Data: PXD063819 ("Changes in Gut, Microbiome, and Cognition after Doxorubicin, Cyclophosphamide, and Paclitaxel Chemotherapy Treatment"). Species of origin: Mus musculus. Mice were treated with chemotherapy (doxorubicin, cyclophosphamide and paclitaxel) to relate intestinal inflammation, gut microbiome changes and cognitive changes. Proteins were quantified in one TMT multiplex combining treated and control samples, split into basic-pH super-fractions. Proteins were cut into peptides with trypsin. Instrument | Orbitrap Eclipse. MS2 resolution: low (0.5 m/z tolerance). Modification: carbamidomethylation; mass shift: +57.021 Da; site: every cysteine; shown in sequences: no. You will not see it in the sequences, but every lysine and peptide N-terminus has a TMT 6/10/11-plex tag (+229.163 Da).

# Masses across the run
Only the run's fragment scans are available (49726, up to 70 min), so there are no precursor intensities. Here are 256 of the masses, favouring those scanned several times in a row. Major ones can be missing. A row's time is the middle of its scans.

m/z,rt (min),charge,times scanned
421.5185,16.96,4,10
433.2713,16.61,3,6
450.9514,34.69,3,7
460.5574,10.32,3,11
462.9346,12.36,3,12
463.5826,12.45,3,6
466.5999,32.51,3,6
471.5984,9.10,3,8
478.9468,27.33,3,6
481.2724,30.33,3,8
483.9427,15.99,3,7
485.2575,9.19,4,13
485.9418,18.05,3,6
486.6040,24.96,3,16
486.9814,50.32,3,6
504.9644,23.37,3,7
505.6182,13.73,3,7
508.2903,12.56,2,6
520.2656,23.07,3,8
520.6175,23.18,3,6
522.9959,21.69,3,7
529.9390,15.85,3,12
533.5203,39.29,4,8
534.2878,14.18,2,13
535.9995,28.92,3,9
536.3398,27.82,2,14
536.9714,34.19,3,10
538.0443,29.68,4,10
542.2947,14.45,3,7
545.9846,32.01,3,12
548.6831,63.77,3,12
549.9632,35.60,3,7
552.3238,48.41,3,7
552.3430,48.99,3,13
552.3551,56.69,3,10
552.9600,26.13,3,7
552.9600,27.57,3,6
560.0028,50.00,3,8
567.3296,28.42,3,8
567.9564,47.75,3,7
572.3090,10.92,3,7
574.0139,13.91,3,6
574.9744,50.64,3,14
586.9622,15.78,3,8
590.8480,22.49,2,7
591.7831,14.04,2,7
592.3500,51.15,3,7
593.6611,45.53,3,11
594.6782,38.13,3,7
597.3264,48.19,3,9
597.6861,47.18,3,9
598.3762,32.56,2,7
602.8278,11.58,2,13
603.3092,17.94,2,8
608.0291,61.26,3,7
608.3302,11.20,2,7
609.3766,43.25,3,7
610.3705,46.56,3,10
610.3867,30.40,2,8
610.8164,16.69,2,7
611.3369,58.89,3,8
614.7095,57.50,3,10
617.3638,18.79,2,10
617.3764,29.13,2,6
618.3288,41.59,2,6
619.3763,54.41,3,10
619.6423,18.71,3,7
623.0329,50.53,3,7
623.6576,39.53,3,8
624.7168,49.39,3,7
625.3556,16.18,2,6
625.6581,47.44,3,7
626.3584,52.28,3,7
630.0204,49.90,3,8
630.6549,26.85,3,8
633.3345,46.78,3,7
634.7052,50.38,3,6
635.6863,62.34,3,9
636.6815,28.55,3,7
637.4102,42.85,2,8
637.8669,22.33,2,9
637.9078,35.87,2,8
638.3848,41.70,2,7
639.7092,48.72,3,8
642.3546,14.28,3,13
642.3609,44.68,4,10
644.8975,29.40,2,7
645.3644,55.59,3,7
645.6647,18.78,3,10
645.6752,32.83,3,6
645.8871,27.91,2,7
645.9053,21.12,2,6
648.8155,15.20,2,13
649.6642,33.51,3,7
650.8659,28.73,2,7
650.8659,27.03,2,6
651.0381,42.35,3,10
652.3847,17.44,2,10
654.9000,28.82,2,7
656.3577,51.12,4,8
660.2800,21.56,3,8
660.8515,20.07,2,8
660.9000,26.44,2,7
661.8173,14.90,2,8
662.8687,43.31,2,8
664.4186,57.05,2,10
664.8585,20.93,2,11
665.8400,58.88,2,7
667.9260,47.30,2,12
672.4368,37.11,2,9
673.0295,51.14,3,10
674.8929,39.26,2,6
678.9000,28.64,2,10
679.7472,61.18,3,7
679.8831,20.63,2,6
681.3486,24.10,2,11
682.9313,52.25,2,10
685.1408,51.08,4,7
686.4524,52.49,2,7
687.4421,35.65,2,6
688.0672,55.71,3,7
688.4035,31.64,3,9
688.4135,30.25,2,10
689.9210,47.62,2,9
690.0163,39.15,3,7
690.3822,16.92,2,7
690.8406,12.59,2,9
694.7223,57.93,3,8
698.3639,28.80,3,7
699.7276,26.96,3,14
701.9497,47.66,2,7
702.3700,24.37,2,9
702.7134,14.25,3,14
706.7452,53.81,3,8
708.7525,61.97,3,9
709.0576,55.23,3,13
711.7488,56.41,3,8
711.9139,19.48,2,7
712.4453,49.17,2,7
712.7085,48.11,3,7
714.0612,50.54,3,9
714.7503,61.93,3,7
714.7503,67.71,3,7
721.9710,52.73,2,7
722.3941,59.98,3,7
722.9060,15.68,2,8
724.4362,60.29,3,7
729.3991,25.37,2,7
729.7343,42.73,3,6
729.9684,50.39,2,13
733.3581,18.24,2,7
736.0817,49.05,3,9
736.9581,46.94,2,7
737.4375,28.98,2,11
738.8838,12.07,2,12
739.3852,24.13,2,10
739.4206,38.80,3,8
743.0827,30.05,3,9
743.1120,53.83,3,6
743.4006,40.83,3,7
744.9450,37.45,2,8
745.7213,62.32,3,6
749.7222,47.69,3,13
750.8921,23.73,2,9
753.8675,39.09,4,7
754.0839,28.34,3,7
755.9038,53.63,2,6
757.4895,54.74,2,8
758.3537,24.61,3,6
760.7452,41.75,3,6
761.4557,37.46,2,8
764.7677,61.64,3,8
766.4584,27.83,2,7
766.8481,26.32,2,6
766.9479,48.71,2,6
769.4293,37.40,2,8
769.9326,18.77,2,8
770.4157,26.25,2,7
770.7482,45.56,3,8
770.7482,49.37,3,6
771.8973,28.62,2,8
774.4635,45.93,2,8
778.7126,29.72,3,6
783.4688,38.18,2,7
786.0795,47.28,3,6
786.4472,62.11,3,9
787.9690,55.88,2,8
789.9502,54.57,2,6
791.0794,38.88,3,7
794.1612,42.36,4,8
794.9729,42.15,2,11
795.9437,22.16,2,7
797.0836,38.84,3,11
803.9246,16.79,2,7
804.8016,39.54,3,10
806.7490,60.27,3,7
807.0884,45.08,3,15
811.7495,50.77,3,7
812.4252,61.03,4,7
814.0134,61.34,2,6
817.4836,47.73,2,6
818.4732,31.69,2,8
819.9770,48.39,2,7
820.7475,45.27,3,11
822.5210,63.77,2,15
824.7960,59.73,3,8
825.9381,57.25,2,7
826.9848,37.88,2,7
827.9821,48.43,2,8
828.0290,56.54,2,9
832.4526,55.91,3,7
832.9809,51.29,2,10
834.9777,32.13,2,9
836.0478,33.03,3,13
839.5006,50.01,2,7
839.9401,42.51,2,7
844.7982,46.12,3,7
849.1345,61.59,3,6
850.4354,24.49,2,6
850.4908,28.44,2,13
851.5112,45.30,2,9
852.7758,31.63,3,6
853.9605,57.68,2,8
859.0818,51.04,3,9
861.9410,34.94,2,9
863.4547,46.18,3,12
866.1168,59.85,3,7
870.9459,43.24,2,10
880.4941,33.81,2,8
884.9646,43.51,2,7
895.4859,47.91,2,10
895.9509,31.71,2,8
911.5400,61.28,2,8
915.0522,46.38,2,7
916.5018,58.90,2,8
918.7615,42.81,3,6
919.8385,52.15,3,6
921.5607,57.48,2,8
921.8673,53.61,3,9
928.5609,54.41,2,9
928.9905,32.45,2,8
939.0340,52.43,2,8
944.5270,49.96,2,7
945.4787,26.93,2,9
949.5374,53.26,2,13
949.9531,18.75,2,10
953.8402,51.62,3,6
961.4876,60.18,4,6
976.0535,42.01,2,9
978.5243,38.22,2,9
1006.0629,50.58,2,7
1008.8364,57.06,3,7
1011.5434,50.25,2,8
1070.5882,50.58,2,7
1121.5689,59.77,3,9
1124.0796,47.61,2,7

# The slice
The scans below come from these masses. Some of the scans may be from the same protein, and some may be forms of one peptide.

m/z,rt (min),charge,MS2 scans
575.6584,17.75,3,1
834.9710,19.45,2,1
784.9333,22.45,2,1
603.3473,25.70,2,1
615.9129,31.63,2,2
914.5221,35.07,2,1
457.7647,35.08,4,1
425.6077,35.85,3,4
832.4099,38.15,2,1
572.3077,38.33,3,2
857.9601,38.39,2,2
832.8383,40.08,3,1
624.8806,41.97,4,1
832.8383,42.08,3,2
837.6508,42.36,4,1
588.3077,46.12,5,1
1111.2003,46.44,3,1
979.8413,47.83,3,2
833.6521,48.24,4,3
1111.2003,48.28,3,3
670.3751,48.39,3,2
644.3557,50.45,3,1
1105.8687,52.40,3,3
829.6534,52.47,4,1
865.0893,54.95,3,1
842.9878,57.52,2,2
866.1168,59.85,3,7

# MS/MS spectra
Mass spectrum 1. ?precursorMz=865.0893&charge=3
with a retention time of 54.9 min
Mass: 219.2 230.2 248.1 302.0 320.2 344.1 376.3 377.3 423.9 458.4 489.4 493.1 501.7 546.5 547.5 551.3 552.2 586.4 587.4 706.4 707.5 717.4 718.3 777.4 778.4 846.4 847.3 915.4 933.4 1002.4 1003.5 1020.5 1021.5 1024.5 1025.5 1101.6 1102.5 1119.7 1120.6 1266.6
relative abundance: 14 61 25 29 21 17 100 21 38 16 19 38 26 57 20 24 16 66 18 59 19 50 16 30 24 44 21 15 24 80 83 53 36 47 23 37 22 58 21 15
Marked peaks: 376.3: y1 +K, 489.4: y2 +L, 546.5: y3 +G, 706.4: y4 +C, 777.4: y5 +A, 1024.5: y7 +CS, 344.1: b1 +N, 586.4: b3 +IE, 717.4: b4 +M, 846.4: b5 +E, 423.9: b5++, 933.4: b6 +S, 1020.5: b7 +S, 1119.7: b8 +V, 1266.6: b9 +F, 915.4: b6-H2O, 1101.6: b8-H2O, 377.3: y1 M+1, 547.5: y3 M+1, 587.4: b3 M+1, 707.5: y4 M+1, 718.3: b4 M+1, 847.3: b5 M+1, 1021.5: b7 M+1, 1025.5: y7 M+1, 1120.6: b8 M+1
ID: NIEMESSVFATMCSACGLK, 0.99
Protein: Uridine phosphorylase 1 (Upp1, P52624)

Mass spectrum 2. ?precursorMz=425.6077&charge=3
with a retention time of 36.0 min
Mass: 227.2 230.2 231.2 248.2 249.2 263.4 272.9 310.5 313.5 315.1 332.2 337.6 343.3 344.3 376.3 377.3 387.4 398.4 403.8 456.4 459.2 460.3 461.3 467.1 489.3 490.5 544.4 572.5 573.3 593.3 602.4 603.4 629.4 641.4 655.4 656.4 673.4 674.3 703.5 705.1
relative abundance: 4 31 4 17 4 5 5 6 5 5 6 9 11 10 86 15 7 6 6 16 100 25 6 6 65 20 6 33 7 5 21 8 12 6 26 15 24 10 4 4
Marked peaks: 376.3: y1 +K, 489.3: y2 +L, 602.4: y3 +L, 703.5: y4 +T, 459.2: b2 +ND, 230.2: b2++, 572.5: b3 +I, 673.4: b4 +T, 337.6: b4++, 343.3: y4-H2O++, 655.4: b4-H2O, 544.4: a3, 377.3: y1 M+1, 460.3: b2 M+1, 490.5: y2 M+1, 573.3: b3 M+1, 603.4: y3 M+1, 674.3: b4 M+1
ID: NDITLLK, 0.50; else NDLTLLK, 0.50
The I/L forms fit the peaks equally well.
Protein: Chymotrypsinogen B (Ctrb1, Q9CR35)

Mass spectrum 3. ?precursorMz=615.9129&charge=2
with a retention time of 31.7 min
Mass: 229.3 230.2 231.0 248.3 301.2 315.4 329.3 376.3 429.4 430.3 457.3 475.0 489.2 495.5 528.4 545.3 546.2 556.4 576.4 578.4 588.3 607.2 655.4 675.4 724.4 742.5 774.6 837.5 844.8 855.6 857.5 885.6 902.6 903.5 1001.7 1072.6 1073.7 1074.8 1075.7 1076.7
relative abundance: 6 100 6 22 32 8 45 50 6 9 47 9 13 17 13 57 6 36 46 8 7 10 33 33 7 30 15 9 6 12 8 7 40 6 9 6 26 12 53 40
Marked peaks: 376.3: y1 +K, 489.2: y2 +I, 576.4: y3 +S, 675.4: y4 +V, 774.6: y5 +V, 902.6: y6 +Q, 329.3: b1 +V, 457.3: b2 +Q, 556.4: b3 +V, 655.4: b4 +V, 742.5: b5 +S, 855.6: b6 +I, 885.6: y6-NH3, 724.4: b5-H2O, 837.5: b6-H2O, 301.2: a1, 429.4: a2, 528.4: a3, 607.2: precursor-H2O++, 903.5: y6 M+1
ID: VQVVSIK, 0.99
Protein: Guanine nucleotide-binding protein subunit alpha-13 (Gna13, P27601)

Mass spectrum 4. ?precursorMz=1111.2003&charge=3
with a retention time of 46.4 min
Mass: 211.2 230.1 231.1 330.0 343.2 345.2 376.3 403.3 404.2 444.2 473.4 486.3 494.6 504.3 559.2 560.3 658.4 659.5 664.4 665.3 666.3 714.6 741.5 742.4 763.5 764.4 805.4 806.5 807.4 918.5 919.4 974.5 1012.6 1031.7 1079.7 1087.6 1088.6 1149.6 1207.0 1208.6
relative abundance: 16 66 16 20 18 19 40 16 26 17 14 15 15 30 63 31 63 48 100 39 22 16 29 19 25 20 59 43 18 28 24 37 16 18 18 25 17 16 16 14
Marked peaks: 376.3: y1 +K, 504.3: y2 +Q, 664.4: y3 +C, 763.5: y4 +V, 1087.6: y8, 343.2: b1 +I, 444.2: b2 +T, 559.2: b3 +D, 658.4: b4 +V, 805.4: b5 +M[Oxidation], 403.3: b5++, 918.5: b6 +I, 1149.6: b8 +CA, 1079.7: b19++, 486.3: y2-H2O, 1012.6: y7-H2O, 560.3: b3 M+1, 665.3: y3 M+1, 1088.6: y8 M+1
ID: ITDVM[Oxidation]ICAGASGVSSCMGDSGGPLVCQK, 0.90
Protein: Chymotrypsinogen B (Ctrb1, Q9CR35)

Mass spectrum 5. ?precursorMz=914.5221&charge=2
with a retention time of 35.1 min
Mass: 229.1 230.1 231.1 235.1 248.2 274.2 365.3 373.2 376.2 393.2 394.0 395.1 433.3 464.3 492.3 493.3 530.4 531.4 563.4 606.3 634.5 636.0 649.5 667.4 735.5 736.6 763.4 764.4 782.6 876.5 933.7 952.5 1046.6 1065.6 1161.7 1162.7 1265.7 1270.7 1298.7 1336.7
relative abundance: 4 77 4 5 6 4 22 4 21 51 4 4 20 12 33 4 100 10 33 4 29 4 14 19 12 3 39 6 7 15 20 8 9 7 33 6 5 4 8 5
Marked peaks: 376.2: y1 +K, 433.3: y2 +G, 530.4: y3 +P, 667.4: y4 +H, 782.6: y5 +D, 952.5: y7 +GL, 1065.6: y8 +L, 1265.7: y10 +AE, 1336.7: y11 +A, 393.2: b1 +Y, 492.3: b2 +V, 563.4: b3 +A, 634.5: b4 +A, 763.4: b5 +E, 876.5: b6 +L, 933.7: b7 +G, 1046.6: b8 +L, 1161.7: b9 +D, 1298.7: b10 +H, 649.5: y4-H2O, 365.3: a1, 464.3: a2, 606.3: a4, 735.5: a5, 1270.7: a10, 394.0: b1 M+1, 493.3: b2 M+1, 531.4: y3 M+1, 1162.7: b9 M+1
ID: YVAAELGLDHPGK, 0.99
Protein: Uridine phosphorylase 1 (Upp1, P52624)

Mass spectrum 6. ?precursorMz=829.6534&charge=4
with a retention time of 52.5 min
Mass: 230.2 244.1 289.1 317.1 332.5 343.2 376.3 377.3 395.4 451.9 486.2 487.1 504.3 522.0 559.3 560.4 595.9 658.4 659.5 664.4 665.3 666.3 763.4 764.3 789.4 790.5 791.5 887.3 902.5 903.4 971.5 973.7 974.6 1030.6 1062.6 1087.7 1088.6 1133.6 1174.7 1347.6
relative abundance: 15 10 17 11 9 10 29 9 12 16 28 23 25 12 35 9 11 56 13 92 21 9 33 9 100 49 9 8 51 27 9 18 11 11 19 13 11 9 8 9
Compared with scan 4, the neutral mass is about 15.99 Da lighter. Recurring here: scan 4's b1, b3, b4, y1, y2, y3, y4 and y8. Moved by the same mass, divided by the ion's charge: scan 4's b5 to 789.4, b5++ to 395.4, b6 to 902.5, b8 to 1133.6.
Marked peaks: 376.3: y1 +K, 504.3: y2 +Q, 664.4: y3 +C, 763.4: y4 +V, 973.7: y6 +PL, 1030.6: y7 +G, 1087.7: y8 +G, 1174.7: y9 +S, 343.2: b1 +I, 559.3: b3 +TD, 658.4: b4 +V, 789.4: b5 +M, 395.4: b5++, 902.5: b6 +I, 451.9: b6++, 1062.6: b7 +C, 1133.6: b8 +A, 595.9: b9++ +G, 486.2: y2-H2O, 377.3: y1 M+1, 560.4: b3 M+1, 659.5: b4 M+1, 665.3: y3 M+1, 764.3: y4 M+1, 790.5: b5 M+1, 903.4: b6 M+1, 974.6: y6 M+1, 1088.6: y8 M+1
ID: ITDVMICAGASGVSSCMGDSGGPLVCQK, 0.99
Protein: Chymotrypsinogen B (Ctrb1, Q9CR35)

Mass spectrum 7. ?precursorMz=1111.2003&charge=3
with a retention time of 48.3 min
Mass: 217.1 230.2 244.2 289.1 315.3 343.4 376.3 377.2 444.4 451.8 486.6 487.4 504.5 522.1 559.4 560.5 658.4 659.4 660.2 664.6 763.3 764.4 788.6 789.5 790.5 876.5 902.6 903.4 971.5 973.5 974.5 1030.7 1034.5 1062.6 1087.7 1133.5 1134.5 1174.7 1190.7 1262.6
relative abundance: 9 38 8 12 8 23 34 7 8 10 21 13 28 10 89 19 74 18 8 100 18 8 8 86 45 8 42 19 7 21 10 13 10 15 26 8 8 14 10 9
The same precursor as scan 4, but 2 min later. A modification may sit on another residue here, which would move the fragments between the two sites. Shared peaks include scan 4's b2, b3, b4, y1, y2, y3, y4 and y8.
Marked peaks: 376.3: y1 +K, 504.5: y2 +Q, 664.6: y3 +C, 763.3: y4 +V, 876.5: y5 +L, 973.5: y6 +P, 1030.7: y7 +G, 1087.7: y8 +G, 1174.7: y9 +S, 343.4: b1 +I, 444.4: b2 +T, 559.4: b3 +D, 658.4: b4 +V, 789.5: b5 +M, 902.6: b6 +I, 451.8: b6++, 1062.6: b7 +C, 1133.5: b8 +A, 1190.7: b9 +G, 315.3: a1, 377.2: y1 M+1, 560.5: b3 M+1, 659.4: b4 M+1, 764.4: y4 M+1, 790.5: b5 M+1, 903.4: b6 M+1, 974.5: y6 M+1
ID: ITDVMICAGASGVSSCM[Oxidation]GDSGGPLVCQK, 0.99
Protein: Chymotrypsinogen B (Ctrb1, Q9CR35)

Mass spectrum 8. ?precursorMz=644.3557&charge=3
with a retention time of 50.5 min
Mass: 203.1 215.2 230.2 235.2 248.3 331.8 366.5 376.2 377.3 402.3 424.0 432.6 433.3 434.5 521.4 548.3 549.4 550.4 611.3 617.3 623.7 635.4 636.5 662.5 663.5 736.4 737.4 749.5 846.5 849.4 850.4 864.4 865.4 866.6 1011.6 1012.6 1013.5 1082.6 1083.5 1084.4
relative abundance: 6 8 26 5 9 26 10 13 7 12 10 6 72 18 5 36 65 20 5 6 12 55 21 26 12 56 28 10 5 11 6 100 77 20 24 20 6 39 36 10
Marked peaks: 376.2: y1 +K, 433.3: y2 +G, 548.3: y3 +D, 635.4: y4 +S, 736.4: y5 +T, 849.4: y6 +I, 402.3: b2 +TA, 549.4: b3 +F, 662.5: b4 +I, 331.8: b4++, 749.5: b5 +S, 864.4: b6 +D, 1011.6: b7 +F, 1082.6: b8 +A, 617.3: y4-H2O, 846.5: b6-H2O, 521.4: a3, 434.5: y2 M+1, 550.4: b3 M+1, 636.5: y4 M+1, 663.5: b4 M+1, 737.4: y5 M+1, 850.4: y6 M+1, 1012.6: b7 M+1
ID: TAFISDFAITSDGK, 0.99
Protein: Inter-alpha-trypsin inhibitor heavy chain H1 (Itih1, Q61702)

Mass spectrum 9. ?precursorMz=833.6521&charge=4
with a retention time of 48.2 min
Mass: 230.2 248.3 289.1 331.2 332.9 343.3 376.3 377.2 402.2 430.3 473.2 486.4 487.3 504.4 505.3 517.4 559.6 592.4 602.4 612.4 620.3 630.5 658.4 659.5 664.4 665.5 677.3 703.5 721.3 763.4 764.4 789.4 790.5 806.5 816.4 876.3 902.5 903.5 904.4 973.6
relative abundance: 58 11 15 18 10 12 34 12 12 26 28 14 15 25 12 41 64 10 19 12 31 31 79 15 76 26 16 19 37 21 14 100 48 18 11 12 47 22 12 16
Same neutral mass as scan 4, in a different charge state, but 2 min later. A modification may sit on another residue here, which would move the fragments between the two sites. Recurring here: that scan's b1, b4, y1, y2, y3 and y4.
Marked peaks: 376.3: y1 +K, 504.4: y2 +Q, 664.4: y3 +C, 332.9: y3++, 763.4: y4 +V, 973.6: y6 +PL, 343.3: b1 +I, 658.4: b4 +TDV, 789.4: b5 +M, 902.5: b6 +I, 703.5: b12++, 486.4: y2-H2O, 487.3: y2-NH3 or y6++, 377.2: y1 M+1, 659.5: b4 M+1, 665.5: y3 M+1, 790.5: b5 M+1, 903.5: b6 M+1
ID: ITDVMICAGASGVSSCM[Oxidation]GDSGGPLVCQK, 0.90
Protein: Chymotrypsinogen B (Ctrb1, Q9CR35)

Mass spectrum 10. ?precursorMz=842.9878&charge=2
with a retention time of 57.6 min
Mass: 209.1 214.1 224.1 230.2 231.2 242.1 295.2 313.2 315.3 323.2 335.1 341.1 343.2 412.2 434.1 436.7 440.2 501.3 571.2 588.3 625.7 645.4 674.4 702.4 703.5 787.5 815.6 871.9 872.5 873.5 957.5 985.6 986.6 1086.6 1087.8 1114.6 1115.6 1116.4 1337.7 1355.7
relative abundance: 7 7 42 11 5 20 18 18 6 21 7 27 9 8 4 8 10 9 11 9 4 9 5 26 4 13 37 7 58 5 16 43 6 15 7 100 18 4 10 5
Marked peaks: 571.2: y6, 343.2: b1 +I, 501.3: b3 +GT, 588.3: b4 +S, 645.4: b5 +G, 702.4: b6 +G, 815.6: b7 +I, 872.5: b8 +G, 985.6: b9 +L, 1114.6: b10 +E, 1355.7: b13 +PGS, 214.1: y2-NH3, 313.2: y3-NH3, 1337.7: b13-H2O, 315.3: a1, 674.4: a6, 787.5: a7, 957.5: a9, 1086.6: a10, 703.5: b6 M+1, 873.5: b8 M+1, 986.6: b9 M+1, 1115.6: b10 M+1
ID: IGTSGGIGLEPGSVVI, 0.99
Protein: Uridine phosphorylase 1 (Upp1, P52624)

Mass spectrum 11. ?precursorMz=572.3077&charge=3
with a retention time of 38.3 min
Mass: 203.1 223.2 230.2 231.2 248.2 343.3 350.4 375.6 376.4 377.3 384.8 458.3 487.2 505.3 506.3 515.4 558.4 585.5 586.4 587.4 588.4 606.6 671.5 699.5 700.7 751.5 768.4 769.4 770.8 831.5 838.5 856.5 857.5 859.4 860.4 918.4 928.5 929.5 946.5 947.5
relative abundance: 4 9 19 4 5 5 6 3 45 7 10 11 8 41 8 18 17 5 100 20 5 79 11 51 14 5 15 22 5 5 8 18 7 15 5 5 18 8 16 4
Marked peaks: 376.4: y1 +K, 505.3: y2 +E, 769.4: y4 +YT, 856.5: y5 +S, 343.3: b1 +L, 458.3: b2 +D, 515.4: b3 +G, 586.4: b4 +A, 699.5: b5 +L, 350.4: b5++, 859.4: b6 +C, 946.5: b7 +S, 751.5: y4-H2O, 838.5: y5-H2O, 928.5: b7-H2O, 558.4: a4, 487.2: a3 or y2-H2O, 377.3: y1 M+1, 506.3: y2 M+1, 587.4: b4 M+1, 700.7: b5 M+1, 857.5: y5 M+1, 860.4: b6 M+1, 929.5: b7-H2O M+1, 947.5: b7 M+1
ID: LDGALCSYTEK, 0.99
Protein: Uridine phosphorylase 1 (Upp1, P52624)

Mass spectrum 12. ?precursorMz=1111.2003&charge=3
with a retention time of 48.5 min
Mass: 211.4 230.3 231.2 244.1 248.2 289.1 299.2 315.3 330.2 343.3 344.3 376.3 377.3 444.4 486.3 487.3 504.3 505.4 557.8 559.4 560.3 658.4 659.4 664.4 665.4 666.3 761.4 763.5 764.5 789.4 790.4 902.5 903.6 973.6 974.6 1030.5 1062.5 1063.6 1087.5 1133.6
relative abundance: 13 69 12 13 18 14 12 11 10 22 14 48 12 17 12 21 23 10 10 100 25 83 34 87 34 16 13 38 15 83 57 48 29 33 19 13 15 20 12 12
The same precursor as scan 4, but 2 min later. A modification may sit on another residue here, which would move the fragments between the two sites. Recurring here: that scan's b2, b3, b4, y1, y2, y3, y4 and y8.
Marked peaks: 376.3: y1 +K, 504.3: y2 +Q, 664.4: y3 +C, 763.5: y4 +V, 973.6: y6 +PL, 1030.5: y7 +G, 1087.5: y8 +G, 343.3: b1 +I, 444.4: b2 +T, 559.4: b3 +D, 658.4: b4 +V, 789.4: b5 +M, 902.5: b6 +I, 1062.5: b7 +C, 1133.6: b8 +A, 486.3: y2-H2O, 315.3: a1, 487.3: y2-NH3 or y6++, 377.3: y1 M+1, 505.4: y2 M+1, 560.3: b3 M+1, 659.4: b4 M+1, 665.4: y3 M+1, 764.5: y4 M+1, 903.6: b6 M+1, 974.6: y6 M+1
ID: ITDVMICAGASGVSSCM[Oxidation]GDSGGPLVCQK, 0.99
Protein: Chymotrypsinogen B (Ctrb1, Q9CR35)

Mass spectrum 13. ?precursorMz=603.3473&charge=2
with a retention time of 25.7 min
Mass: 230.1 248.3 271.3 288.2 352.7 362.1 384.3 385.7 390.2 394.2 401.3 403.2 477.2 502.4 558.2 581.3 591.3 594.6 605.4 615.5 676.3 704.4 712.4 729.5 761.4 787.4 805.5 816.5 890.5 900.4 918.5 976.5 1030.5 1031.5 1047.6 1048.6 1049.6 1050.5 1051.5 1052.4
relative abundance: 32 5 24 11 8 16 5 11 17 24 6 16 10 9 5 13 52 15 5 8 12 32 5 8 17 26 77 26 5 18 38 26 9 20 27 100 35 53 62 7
Marked peaks: 288.2: y2 +IR, 401.3: y3 +I, 502.4: y4 +T, 615.5: y5 +I, 729.5: y6 +N, 816.5: y7 +S, 390.2: b1 +C, 477.2: b2 +S, 591.3: b3 +N, 704.4: b4 +I, 805.5: b5 +T, 918.5: b6 +I, 1031.5: b7 +I, 271.3: y2-NH3, 384.3: y3-NH3, 712.4: y6-NH3, 787.4: b5-H2O, 900.4: b6-H2O, 362.1: a1, 890.5: a6, 594.6: precursor-H2O++
ID: CSNITIIR, 0.99
Protein: Uridine phosphorylase 1 (Upp1, P52624)

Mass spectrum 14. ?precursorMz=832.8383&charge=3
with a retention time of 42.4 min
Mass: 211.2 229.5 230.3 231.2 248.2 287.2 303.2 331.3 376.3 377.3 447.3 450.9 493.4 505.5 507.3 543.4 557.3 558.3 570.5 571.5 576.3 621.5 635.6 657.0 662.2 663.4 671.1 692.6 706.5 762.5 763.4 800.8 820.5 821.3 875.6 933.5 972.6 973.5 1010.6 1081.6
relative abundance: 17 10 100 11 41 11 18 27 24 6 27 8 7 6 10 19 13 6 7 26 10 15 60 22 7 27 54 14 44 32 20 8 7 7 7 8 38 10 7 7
Marked peaks: 376.3: y1 +K, 447.3: y2 +A, 576.3: y3 +E, 663.4: y4 +S, 762.5: y5 +V, 875.6: y6 +I, 972.6: y7 +P, 331.3: b1 +T, 450.9: b4++ +PDK, 507.3: b5++ +L, 571.5: b6++ +Q, 635.6: b7++ +Q, 671.1: b8++ +A, 706.5: b9++ +A, 303.2: a1, 543.4: b3 or y8++, 377.3: y1 M+1, 763.4: y5 M+1, 973.5: y7 M+1
ID: TPDKLQQAALPIVSEAK, 0.99
Protein: Chymotrypsinogen B (Ctrb1, Q9CR35)

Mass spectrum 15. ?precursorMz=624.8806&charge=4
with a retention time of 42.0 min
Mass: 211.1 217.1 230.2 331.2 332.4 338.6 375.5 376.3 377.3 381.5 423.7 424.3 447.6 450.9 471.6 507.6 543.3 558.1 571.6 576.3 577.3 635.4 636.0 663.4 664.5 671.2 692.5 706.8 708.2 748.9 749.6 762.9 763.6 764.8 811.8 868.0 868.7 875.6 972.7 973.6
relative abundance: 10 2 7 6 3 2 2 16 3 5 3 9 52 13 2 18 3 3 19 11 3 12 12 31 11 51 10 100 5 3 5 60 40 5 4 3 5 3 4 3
Same neutral mass as scan 14, at another charge and at about the same time. Recurring here: that scan's b8++, b9++, y1, y2, y3, y4, y6 and y7.
Marked peaks: 376.3: y1 +K, 447.6: y2 +A, 576.3: y3 +E, 663.4: y4 +S, 332.4: y4++, 875.6: y6 +IV, 972.7: y7 +P, 331.2: b1 +T, 450.9: b4++ +PDK, 507.6: b5++ +L, 571.6: b6++ +Q, 635.4: b7++ +Q, 671.2: b8++ +A, 706.8: b9++ +A, 762.9: b10++ +L, 811.8: b11++ +P, 868.0: b12++ +I, 377.3: y1 M+1, 577.3: y3 M+1, 664.5: y4 M+1, 973.6: y7 M+1
ID: TPDKLQQAALPIVSEAK, 0.99
Protein: Chymotrypsinogen B (Ctrb1, Q9CR35)

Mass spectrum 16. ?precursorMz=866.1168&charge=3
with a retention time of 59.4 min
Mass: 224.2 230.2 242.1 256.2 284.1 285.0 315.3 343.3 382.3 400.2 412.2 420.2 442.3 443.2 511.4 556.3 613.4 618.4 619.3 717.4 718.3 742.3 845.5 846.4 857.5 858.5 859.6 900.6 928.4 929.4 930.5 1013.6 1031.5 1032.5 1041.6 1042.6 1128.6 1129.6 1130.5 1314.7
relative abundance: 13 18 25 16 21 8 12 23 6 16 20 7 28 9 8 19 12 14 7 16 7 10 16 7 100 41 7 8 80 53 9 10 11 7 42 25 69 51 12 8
Marked peaks: 618.4: y5, 717.4: y6 +V, 845.5: y7 +Q, 1031.5: y8 +W, 1128.6: y9 +P, 1314.7: y10 +W, 343.3: b1 +I, 442.3: b2 +V, 556.3: b3 +N, 613.4: b4 +G, 742.3: b5 +E, 857.5: b6 +D, 1041.6: b8 +AI, 400.2: y3-H2O, 315.3: a1, 900.6: a7, 928.4: b7 or y16++, 1013.6: a8 or y8-H2O, 443.2: b2 M+1, 619.3: y5 M+1, 718.3: y6 M+1, 846.4: y7 M+1, 858.5: b6 M+1, 1032.5: y8 M+1, 1042.6: b8 M+1, 1129.6: y9 M+1
ID: IVNGEDAIPGSWPWQVSLQDR, 0.99
Protein: Chymotrypsinogen B (Ctrb1, Q9CR35)

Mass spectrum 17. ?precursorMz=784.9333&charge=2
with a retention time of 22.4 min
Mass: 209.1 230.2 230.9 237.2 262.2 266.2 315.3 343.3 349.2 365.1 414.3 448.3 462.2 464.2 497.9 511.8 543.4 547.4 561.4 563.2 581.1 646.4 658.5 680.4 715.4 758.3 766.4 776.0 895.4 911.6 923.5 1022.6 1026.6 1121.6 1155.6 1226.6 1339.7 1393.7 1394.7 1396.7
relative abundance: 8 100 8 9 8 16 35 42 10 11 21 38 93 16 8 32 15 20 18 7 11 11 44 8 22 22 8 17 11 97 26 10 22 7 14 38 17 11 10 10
Marked peaks: 262.2: y2 +SR, 349.2: y3 +S, 448.3: y4 +V, 547.4: y5 +V, 646.4: y6 +V, 911.6: y9 +GAH, 1026.6: y10 +D, 1155.6: y11 +E, 1226.6: y12 +A, 343.3: b1 +L, 414.3: b2 +A, 543.4: b3 +E, 658.5: b4 +D, 715.4: b5 +G, 923.5: b7 +AH, 462.2: b7++, 1022.6: b8 +V, 511.8: b8++, 1121.6: b9 +V, 561.4: b9++, 766.4: y7-NH3, 315.3: a1, 776.0: precursor-H2O++
ID: LAEDGAHVVVSSR, 0.99
Protein: Dehydrogenase/reductase SDR family member 4 (Dhrs4, Q99LB2)

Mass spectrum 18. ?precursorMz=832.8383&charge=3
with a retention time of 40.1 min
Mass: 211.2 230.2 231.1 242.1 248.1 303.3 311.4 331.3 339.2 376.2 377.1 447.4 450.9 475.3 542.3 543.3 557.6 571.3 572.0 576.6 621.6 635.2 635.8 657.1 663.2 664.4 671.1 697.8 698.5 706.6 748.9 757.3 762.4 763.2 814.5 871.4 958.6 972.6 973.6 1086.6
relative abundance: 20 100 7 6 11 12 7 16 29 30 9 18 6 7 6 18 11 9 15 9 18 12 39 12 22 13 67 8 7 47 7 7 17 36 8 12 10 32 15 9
Same precursor as scan 14, but 2 min earlier. Recurring here: that scan's b4++, b6++, b7++, b8++, b9++, y2, y5 and y7.
Marked peaks: 447.4: y2 +AK, 762.4: y5 +VSE, 972.6: y7 +PI, 331.3: b1 +T, 450.9: b4++ +PDK, 571.3: b6++ +LQ, 635.8: b7++ +Q, 671.1: b8++ +A, 706.6: b9++ +A, 763.2: b10++ +L, 303.3: a1, 543.3: b3 or y8++, 973.6: y7 M+1
ID: TPDKLQQAALPIVSEAK, 0.99
Protein: Chymotrypsinogen B (Ctrb1, Q9CR35)

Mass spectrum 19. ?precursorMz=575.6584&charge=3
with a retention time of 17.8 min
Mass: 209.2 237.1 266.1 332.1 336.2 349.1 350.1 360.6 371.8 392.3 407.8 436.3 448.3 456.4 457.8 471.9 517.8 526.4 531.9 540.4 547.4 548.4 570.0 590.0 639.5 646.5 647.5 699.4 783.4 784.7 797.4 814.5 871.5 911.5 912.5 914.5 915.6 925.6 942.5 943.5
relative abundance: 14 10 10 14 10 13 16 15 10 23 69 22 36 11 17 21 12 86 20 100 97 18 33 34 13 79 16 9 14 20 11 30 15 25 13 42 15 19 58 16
Against scan 17, this peptide measures about 156.10 Da heavier. Shared peaks include that scan's y3, y4, y5, y6 and y9. Moved by the same mass, divided by the ion's charge: scan 17's b3 to 699.4 (b4 here), b4 to 814.5 (b5 here), b5 to 871.5 (b6 here), b7++ to 540.4 (b8++ here), b8++ to 590.0 (b9++ here).
Marked peaks: 349.1: y3 +SSR, 448.3: y4 +V, 547.4: y5 +V, 646.5: y6 +V, 783.4: y7 +H, 392.3: y7++, 911.5: y9 +GA, 456.4: y9++, 699.4: b4, 350.1: b4++, 814.5: b5 +D, 407.8: b5++, 871.5: b6 +G, 436.3: b6++, 942.5: b7 +A, 471.9: b7++, 540.4: b8++ +H, 590.0: b9++ +V, 639.5: b10++ +V, 517.8: b13+++ +VSS, 332.1: y3-NH3, 797.4: b5-NH3, 570.0: precursor-H2O+++, 548.4: y5 M+1, 647.5: y6 M+1, 912.5: y9 M+1, 943.5: b7 M+1
ID: RLAEDGAHVVVSSR, 0.99
Protein: Dehydrogenase/reductase SDR family member 4 (Dhrs4, Q99LB2)

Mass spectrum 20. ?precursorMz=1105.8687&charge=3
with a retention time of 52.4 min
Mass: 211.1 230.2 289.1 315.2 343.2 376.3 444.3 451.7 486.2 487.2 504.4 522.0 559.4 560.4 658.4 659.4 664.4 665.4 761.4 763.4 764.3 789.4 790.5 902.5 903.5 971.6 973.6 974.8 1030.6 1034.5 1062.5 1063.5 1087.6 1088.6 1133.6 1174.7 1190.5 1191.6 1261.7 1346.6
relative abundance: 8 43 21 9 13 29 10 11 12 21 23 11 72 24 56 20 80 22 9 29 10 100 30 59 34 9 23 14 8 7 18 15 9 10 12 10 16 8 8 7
The same neutral mass as scan 6, at another charge and at about the same time. Recurring here: that scan's y1, y2, y3, y4, y6, y7, y8 and y9.
Marked peaks: 376.3: y1 +K, 504.4: y2 +Q, 664.4: y3 +C, 763.4: y4 +V, 973.6: y6 +PL, 1030.6: y7 +G, 1087.6: y8 +G, 1174.7: y9 +S, 1346.6: y11 +GD, 343.2: b1 +I, 444.3: b2 +T, 559.4: b3 +D, 658.4: b4 +V, 789.4: b5 +M, 902.5: b6 +I, 1062.5: b7 +C, 1133.6: b8 +A, 1190.5: b9 +G, 1261.7: b10 +A, 315.2: a1, 761.4: a5, 1034.5: a7, 560.4: b3 M+1, 659.4: b4 M+1, 665.4: y3 M+1, 764.3: y4 M+1, 790.5: b5 M+1, 903.5: b6 M+1, 974.8: y6 M+1, 1191.6: b9 M+1
ID: ITDVMICAGASGVSSCMGDSGGPLVCQK, 0.99
Protein: Chymotrypsinogen B (Ctrb1, Q9CR35)

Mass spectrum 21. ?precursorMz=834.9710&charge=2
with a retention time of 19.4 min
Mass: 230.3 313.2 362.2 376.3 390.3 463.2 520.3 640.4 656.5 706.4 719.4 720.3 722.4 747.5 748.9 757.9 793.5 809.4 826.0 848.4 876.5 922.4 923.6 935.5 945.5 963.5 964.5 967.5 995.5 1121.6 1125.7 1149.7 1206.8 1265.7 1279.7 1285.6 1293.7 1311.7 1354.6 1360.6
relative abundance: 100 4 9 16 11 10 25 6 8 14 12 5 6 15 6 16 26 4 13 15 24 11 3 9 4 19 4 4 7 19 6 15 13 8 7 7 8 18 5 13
Marked peaks: 376.3: y1 +K, 463.2: y2 +S, 520.3: y3 +G, 706.4: y4 +W, 793.5: y5 +S, 922.4: y6 +E, 1279.7: y7 +K, 640.4: y7++, 390.3: b1 +C, 747.5: b2 +K, 876.5: b3 +E, 963.5: b4 +S, 1149.7: b5 +W, 1206.8: b6 +G, 1293.7: b7 +S, 945.5: b4-H2O, 362.2: a1, 719.4: a2, 848.4: a3, 1121.6: a5, 1265.7: a7, 826.0: precursor-H2O++, 923.6: y6 M+1, 964.5: b4 M+1
ID: CKESWGSK, 0.99
Protein: Chymotrypsinogen B (Ctrb1, Q9CR35)

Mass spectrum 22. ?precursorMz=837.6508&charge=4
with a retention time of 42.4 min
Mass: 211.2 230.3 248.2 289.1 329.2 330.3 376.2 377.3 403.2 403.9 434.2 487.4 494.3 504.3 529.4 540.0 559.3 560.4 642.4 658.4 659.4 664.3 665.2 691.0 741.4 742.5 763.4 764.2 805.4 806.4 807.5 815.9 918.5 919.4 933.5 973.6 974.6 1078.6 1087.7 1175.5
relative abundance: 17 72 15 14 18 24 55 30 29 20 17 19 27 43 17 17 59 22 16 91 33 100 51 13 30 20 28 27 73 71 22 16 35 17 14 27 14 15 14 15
Relative to scan 9, the neutral mass is about 15.99 Da heavier. Shared peaks include scan 9's b4, y1, y2, y3, y4 and y6. Moved by the same mass: that scan's b5 to 805.4, b6 to 918.5.
Marked peaks: 376.2: y1 +K, 504.3: y2 +Q, 664.3: y3 +C, 763.4: y4 +V, 973.6: y6 +PL, 559.3: b3 +ITD, 658.4: b4 +V, 805.4: b5 +M[Oxidation], 403.2: b5++, 918.5: b6 +I, 487.4: y6++ or y2-NH3, 1078.6: b7 or b19-H2O++, 1087.7: y8 or b19++, 560.4: b3 M+1, 659.4: b4 M+1, 665.2: y3 M+1, 919.4: b6 M+1, 974.6: y6 M+1
ID: ITDVM[Oxidation]ICAGASGVSSCM[Oxidation]GDSGGPLVCQK, 0.90
Protein: Chymotrypsinogen B (Ctrb1, Q9CR35)

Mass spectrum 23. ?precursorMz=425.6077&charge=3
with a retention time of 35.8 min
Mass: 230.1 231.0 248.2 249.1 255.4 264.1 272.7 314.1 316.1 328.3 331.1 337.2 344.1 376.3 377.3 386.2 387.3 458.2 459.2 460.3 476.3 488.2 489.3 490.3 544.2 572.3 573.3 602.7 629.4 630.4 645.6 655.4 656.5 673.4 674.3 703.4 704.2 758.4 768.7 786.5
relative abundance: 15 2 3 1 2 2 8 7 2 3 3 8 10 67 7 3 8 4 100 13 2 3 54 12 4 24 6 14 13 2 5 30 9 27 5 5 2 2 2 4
Marked peaks: 376.3: y1 +K, 489.3: y2 +L, 703.4: y4 +TL, 344.1: b1 +N, 459.2: b2 +D, 230.1: b2++, 572.3: b3 +I, 673.4: b4 +T, 337.2: b4++, 786.5: b5 +L, 655.4: b4-H2O, 328.3: b4-H2O++, 316.1: a1, 544.2: a3, 377.3: y1 M+1, 460.3: b2 M+1, 490.3: y2 M+1, 573.3: b3 M+1, 656.5: b4-H2O M+1, 674.3: b4 M+1
ID: NDITLLK, 0.50; else NDLTLLK, 0.50
The I/L forms fit the peaks equally well.
Protein: Chymotrypsinogen B (Ctrb1, Q9CR35)

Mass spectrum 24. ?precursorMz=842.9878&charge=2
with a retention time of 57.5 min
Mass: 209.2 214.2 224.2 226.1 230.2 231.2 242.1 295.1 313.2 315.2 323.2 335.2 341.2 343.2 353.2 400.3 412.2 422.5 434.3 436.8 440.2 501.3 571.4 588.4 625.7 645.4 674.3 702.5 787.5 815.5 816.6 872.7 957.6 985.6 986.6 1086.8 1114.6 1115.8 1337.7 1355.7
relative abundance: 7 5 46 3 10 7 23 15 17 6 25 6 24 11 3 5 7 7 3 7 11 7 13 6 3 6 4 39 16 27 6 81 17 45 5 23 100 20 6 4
The same precursor as scan 10 and at about the same time. Shared peaks include that scan's b5, b6, b7, b8, b9, b10, b13 and y6.
Marked peaks: 231.2: y2 +VI, 571.4: y6, 343.2: b1 +I, 400.3: b2 +G, 501.3: b3 +T, 588.4: b4 +S, 645.4: b5 +G, 702.5: b6 +G, 815.5: b7 +I, 872.7: b8 +G, 985.6: b9 +L, 1114.6: b10 +E, 1355.7: b13 +PGS, 214.2: y2-NH3, 313.2: y3-NH3, 1337.7: b13-H2O, 315.2: a1, 674.3: a6, 787.5: a7, 957.6: a9, 816.6: b7 M+1, 986.6: b9 M+1, 1115.8: b10 M+1
ID: IGTSGGIGLEPGSVVI, 0.99
Protein: Uridine phosphorylase 1 (Upp1, P52624)

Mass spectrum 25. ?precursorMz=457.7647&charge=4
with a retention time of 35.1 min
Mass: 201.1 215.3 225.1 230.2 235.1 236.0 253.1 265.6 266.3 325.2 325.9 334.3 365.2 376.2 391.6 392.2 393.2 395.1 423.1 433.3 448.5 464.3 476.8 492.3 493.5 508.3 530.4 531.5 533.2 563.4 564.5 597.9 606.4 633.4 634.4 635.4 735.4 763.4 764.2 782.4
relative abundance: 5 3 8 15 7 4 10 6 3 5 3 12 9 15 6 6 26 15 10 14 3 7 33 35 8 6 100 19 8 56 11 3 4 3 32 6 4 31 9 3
The same neutral mass as scan 5, in a different charge state and at about the same time. Recurring here: that scan's b2, b3, b4, b5, y1, y2, y3 and y5.
Marked peaks: 376.2: y1 +K, 433.3: y2 +G, 530.4: y3 +P, 334.3: y4++ +H, 782.4: y5 +D, 476.8: y7++ +GL, 533.2: y8++ +L, 597.9: y9++ +E, 633.4: y10++ +A, 393.2: b1 +Y, 492.3: b2 +V, 563.4: b3 +A, 634.4: b4 +A, 763.4: b5 +E, 365.2: a1, 464.3: a2, 606.4: a4, 735.4: a5, 493.5: b2 M+1, 531.5: y3 M+1, 564.5: b3 M+1, 635.4: b4 M+1, 764.2: b5 M+1
ID: YVAAELGLDHPGK, 0.99
Protein: Uridine phosphorylase 1 (Upp1, P52624)

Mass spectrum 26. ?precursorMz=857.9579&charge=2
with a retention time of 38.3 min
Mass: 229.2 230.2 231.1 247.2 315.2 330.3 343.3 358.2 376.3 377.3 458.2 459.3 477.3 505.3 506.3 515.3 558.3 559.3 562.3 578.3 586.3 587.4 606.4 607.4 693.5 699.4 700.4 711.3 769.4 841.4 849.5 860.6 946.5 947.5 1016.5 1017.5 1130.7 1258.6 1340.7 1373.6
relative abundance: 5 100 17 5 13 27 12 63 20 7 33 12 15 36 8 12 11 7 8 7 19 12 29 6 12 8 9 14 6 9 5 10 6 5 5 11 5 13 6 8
Same neutral mass as scan 11, at another charge and at about the same time. The peaks in common include that scan's b2, b3, b4, b5, b7, y1, y2 and y4.
Marked peaks: 376.3: y1 +K, 505.3: y2 +E, 606.4: y3 +T, 769.4: y4 +Y, 1016.5: y6 +CS, 343.3: b1 +L, 458.2: b2 +D, 515.3: b3 +G, 586.3: b4 +A, 699.4: b5 +L, 946.5: b7 +CS, 358.2: y1-H2O, 841.4: b6-H2O, 315.2: a1, 558.3: a4, 377.3: y1 M+1, 459.3: b2 M+1, 506.3: y2 M+1, 607.4: y3 M+1
ID: LDGALCSYTEK, 0.99
Protein: Uridine phosphorylase 1 (Upp1, P52624)

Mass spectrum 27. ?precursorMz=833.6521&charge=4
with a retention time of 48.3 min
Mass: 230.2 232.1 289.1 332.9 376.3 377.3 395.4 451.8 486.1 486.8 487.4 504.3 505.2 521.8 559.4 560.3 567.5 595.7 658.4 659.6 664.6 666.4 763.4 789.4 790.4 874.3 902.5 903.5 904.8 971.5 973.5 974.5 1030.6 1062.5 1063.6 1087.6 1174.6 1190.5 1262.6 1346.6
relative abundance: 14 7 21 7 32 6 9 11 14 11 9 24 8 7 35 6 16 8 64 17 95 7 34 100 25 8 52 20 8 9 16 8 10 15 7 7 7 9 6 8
Same precursor as scan 9 and at about the same time. The peaks in common include that scan's b4, b5, b6, y1, y2, y3++, y4 and y6.
Marked peaks: 376.3: y1 +K, 504.3: y2 +Q, 332.9: y3++ +C, 763.4: y4 +V, 973.5: y6 +PL, 487.4: y6++, 1030.6: y7 +G, 1087.6: y8 +G, 1174.6: y9 +S, 1346.6: y11 +GD, 559.4: b3 +ITD, 658.4: b4 +V, 789.4: b5 +M, 395.4: b5++, 902.5: b6 +I, 451.8: b6++, 1062.5: b7 +C, 567.5: b8++ +A, 1190.5: b9 +G, 595.7: b9++, 377.3: y1 M+1, 505.2: y2 M+1, 560.3: b3 M+1, 659.6: b4 M+1, 790.4: b5 M+1, 903.5: b6 M+1, 974.5: y6 M+1, 1063.6: b7 M+1
ID: ITDVMICAGASGVSSCM[Oxidation]GDSGGPLVCQK, 0.99
Protein: Chymotrypsinogen B (Ctrb1, Q9CR35)

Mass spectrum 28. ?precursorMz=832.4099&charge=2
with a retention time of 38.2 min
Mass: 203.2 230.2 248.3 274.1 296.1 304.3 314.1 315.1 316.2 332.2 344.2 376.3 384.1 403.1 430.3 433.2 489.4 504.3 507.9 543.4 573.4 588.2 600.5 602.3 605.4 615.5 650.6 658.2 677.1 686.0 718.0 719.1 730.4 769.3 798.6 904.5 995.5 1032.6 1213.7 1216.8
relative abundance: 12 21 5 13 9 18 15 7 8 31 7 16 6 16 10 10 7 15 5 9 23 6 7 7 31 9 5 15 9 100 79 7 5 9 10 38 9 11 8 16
Marked peaks: 376.3: y4, 489.4: y5 +L, 588.2: y6 +V, 904.5: b6, 314.1: y7-H2O++
ID: CLSPGCDGVLGSGR, 0.80
Protein: ADAMTS-like protein 4 (Adamtsl4, Q80T21), if the peptide is right

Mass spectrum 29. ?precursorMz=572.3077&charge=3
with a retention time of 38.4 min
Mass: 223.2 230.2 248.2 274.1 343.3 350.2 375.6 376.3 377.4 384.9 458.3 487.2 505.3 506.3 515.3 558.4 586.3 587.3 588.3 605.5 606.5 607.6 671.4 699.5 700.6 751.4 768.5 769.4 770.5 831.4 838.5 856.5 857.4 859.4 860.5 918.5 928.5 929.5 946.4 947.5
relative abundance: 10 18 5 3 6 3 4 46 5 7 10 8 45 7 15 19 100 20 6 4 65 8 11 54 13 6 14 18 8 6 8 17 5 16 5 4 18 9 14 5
Same precursor as scan 11 and at about the same time. The peaks in common include scan 11's b5, b5++, b6, b7, y1, y2, y4 and y5.
Marked peaks: 376.3: y1 +K, 505.3: y2 +E, 606.5: y3 +T, 769.4: y4 +Y, 856.5: y5 +S, 343.3: b1 +L, 458.3: b2 +D, 515.3: b3 +G, 586.3: b4 +A, 699.5: b5 +L, 350.2: b5++, 859.4: b6 +C, 946.4: b7 +S, 751.4: y4-H2O, 838.5: y5-H2O, 928.5: b7-H2O, 558.4: a4, 487.2: a3 or y2-H2O, 377.4: y1 M+1, 506.3: y2 M+1, 587.3: b4 M+1, 607.6: y3 M+1, 700.6: b5 M+1, 770.5: y4 M+1, 857.4: y5 M+1, 860.5: b6 M+1, 929.5: b7-H2O M+1, 947.5: b7 M+1
ID: LDGALCSYTEK, 0.99
Protein: Uridine phosphorylase 1 (Upp1, P52624)

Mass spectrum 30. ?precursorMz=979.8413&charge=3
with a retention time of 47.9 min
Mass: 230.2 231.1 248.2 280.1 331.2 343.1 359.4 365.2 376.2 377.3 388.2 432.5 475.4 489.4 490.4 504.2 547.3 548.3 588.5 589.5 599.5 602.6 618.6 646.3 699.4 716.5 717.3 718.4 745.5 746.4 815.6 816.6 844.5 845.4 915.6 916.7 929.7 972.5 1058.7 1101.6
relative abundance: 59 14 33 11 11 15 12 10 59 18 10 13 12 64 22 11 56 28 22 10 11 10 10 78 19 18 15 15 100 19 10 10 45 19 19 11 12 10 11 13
Marked peaks: 376.2: y1 +K, 489.4: y2 +L, 588.5: y3 +V, 716.5: y4 +Q, 815.6: y5 +V, 929.7: y6 +N, 1058.7: y7 +E, 331.2: b1 +T, 547.3: b3 +TD, 646.3: b4 +V, 745.5: b5 +V, 844.5: b6 +V, 915.6: b7 +A, 972.5: b8 +G, 1101.6: b9 +E, 699.4: y4-NH3, 377.3: y1 M+1, 490.4: y2 M+1, 589.5: y3 M+1, 916.7: b7 M+1
ID: TTDVVVAGEFDQGSDEENVQVLK, 0.99
Protein: Chymotrypsinogen B (Ctrb1, Q9CR35)

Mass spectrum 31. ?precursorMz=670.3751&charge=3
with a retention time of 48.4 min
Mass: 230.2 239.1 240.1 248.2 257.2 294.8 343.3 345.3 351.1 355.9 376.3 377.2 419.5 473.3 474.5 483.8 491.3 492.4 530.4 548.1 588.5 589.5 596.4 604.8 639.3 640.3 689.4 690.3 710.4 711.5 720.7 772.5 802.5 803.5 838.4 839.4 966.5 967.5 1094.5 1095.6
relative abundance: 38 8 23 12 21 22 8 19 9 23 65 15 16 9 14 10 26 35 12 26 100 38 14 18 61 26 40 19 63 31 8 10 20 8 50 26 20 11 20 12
Marked peaks: 376.3: y1 +K, 491.3: y2 +D, 588.5: y3 +P, 294.8: y3++, 689.4: y4 +T, 802.5: y5 +L, 345.3: b1 +D, 492.4: b2 +F, 639.3: b3 +F, 710.4: b4 +A, 355.9: b4++, 838.4: b5 +Q, 966.5: b6 +Q, 483.8: b6++, 1094.5: b7 +Q, 548.1: b7++, 473.3: y2-H2O, 377.2: y1 M+1, 589.5: y3 M+1, 640.3: b3 M+1, 690.3: y4 M+1, 803.5: y5 M+1, 839.4: b5 M+1, 967.5: b6 M+1, 1095.6: b7 M+1
ID: DFFAQQQLLTPDK, 0.99
Protein: Cytosolic iron-sulfur assembly component 3 (Ciao3, Q7TMW6)

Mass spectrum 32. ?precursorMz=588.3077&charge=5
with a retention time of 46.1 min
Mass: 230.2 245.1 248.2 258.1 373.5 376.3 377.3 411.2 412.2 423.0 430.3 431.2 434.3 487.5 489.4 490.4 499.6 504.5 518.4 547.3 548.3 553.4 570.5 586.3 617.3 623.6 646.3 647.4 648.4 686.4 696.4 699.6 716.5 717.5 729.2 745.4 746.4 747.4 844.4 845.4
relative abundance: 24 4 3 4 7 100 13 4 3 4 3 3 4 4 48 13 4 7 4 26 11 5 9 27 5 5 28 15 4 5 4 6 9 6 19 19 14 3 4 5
Same neutral mass as scan 30, in a different charge state, but 2 min earlier. Shared peaks include scan 30's b3, b4, b5, b6, y1, y2 and y4.
Marked peaks: 376.3: y1 +K, 489.4: y2 +L, 716.5: y4 +QV, 845.4: y13++, 547.3: b3 +TTD, 646.3: b4 +V, 745.4: b5 +V, 844.4: b6 +V, 570.5: y3-H2O, 377.3: y1 M+1, 490.4: y2 M+1, 548.3: b3 M+1, 647.4: b4 M+1
ID: TTDVVVAGEFDQGSDEENVQVLK, 0.90
Protein: Chymotrypsinogen B (Ctrb1, Q9CR35)

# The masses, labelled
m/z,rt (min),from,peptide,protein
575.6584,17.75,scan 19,RLAEDGAHVVVSSR,Dhrs4
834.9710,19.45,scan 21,CKESWGSK,Ctrb1
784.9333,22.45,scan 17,LAEDGAHVVVSSR,Dhrs4
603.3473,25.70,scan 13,CSNITIIR,Upp1
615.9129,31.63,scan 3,VQVVSIK,Gna13
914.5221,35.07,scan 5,YVAAELGLDHPGK,Upp1
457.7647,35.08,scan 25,YVAAELGLDHPGK,Upp1
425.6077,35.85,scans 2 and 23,NDITLLK (I or L uncertain),Ctrb1
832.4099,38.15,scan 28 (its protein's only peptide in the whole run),CLSPGCDGVLGSGR (uncertain),"Adamtsl4, if the peptide is right (rests on one peptide)"
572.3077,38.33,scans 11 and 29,LDGALCSYTEK,Upp1
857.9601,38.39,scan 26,LDGALCSYTEK,Upp1
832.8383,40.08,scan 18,TPDKLQQAALPIVSEAK,Ctrb1
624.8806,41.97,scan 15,TPDKLQQAALPIVSEAK,Ctrb1
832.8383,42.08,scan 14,TPDKLQQAALPIVSEAK,Ctrb1
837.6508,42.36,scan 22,ITDVM[Oxidation]ICAGASGVSSCM[Oxidation]GDSGGPLVCQK,Ctrb1
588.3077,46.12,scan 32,TTDVVVAGEFDQGSDEENVQVLK,Ctrb1
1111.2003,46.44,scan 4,ITDVM[Oxidation]ICAGASGVSSCMGDSGGPLVCQK,Ctrb1
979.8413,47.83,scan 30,TTDVVVAGEFDQGSDEENVQVLK,Ctrb1
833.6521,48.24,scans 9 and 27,ITDVMICAGASGVSSCM[Oxidation]GDSGGPLVCQK,Ctrb1
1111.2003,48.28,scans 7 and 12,ITDVMICAGASGVSSCM[Oxidation]GDSGGPLVCQK,Ctrb1
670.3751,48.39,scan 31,DFFAQQQLLTPDK,Ciao3
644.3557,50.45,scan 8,TAFISDFAITSDGK,Itih1
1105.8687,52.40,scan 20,ITDVMICAGASGVSSCMGDSGGPLVCQK,Ctrb1
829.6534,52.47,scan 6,ITDVMICAGASGVSSCMGDSGGPLVCQK,Ctrb1
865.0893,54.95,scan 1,NIEMESSVFATMCSACGLK,Upp1
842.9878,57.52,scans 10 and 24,IGTSGGIGLEPGSVVI,Upp1
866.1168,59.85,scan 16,IVNGEDAIPGSWPWQVSLQDR,Ctrb1

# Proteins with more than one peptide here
- Scans 1, 5, 10, 11, 13, 24, 25, 26 and 29: 5 peptides of Uridine phosphorylase 1 (Upp1, P52624). These scans cover residues 72-84, 132-155, 221-231 and 247-265 of its 311 residues.
- Scans 2, 4, 6, 7, 9, 12, 14, 15, 16, 18, 20, 21, 22, 23, 27, 30 and 32: 6 peptides of Chymotrypsinogen B (Ctrb1, Q9CR35). These scans cover residues 34-54, 80-102, 119-125 and 169-221 of its 263 residues.
- Scans 17 and 19: 2 peptides of Dehydrogenase/reductase SDR family member 4 (Dhrs4, Q99LB2). These scans cover residues 52-65 of its 279 residues.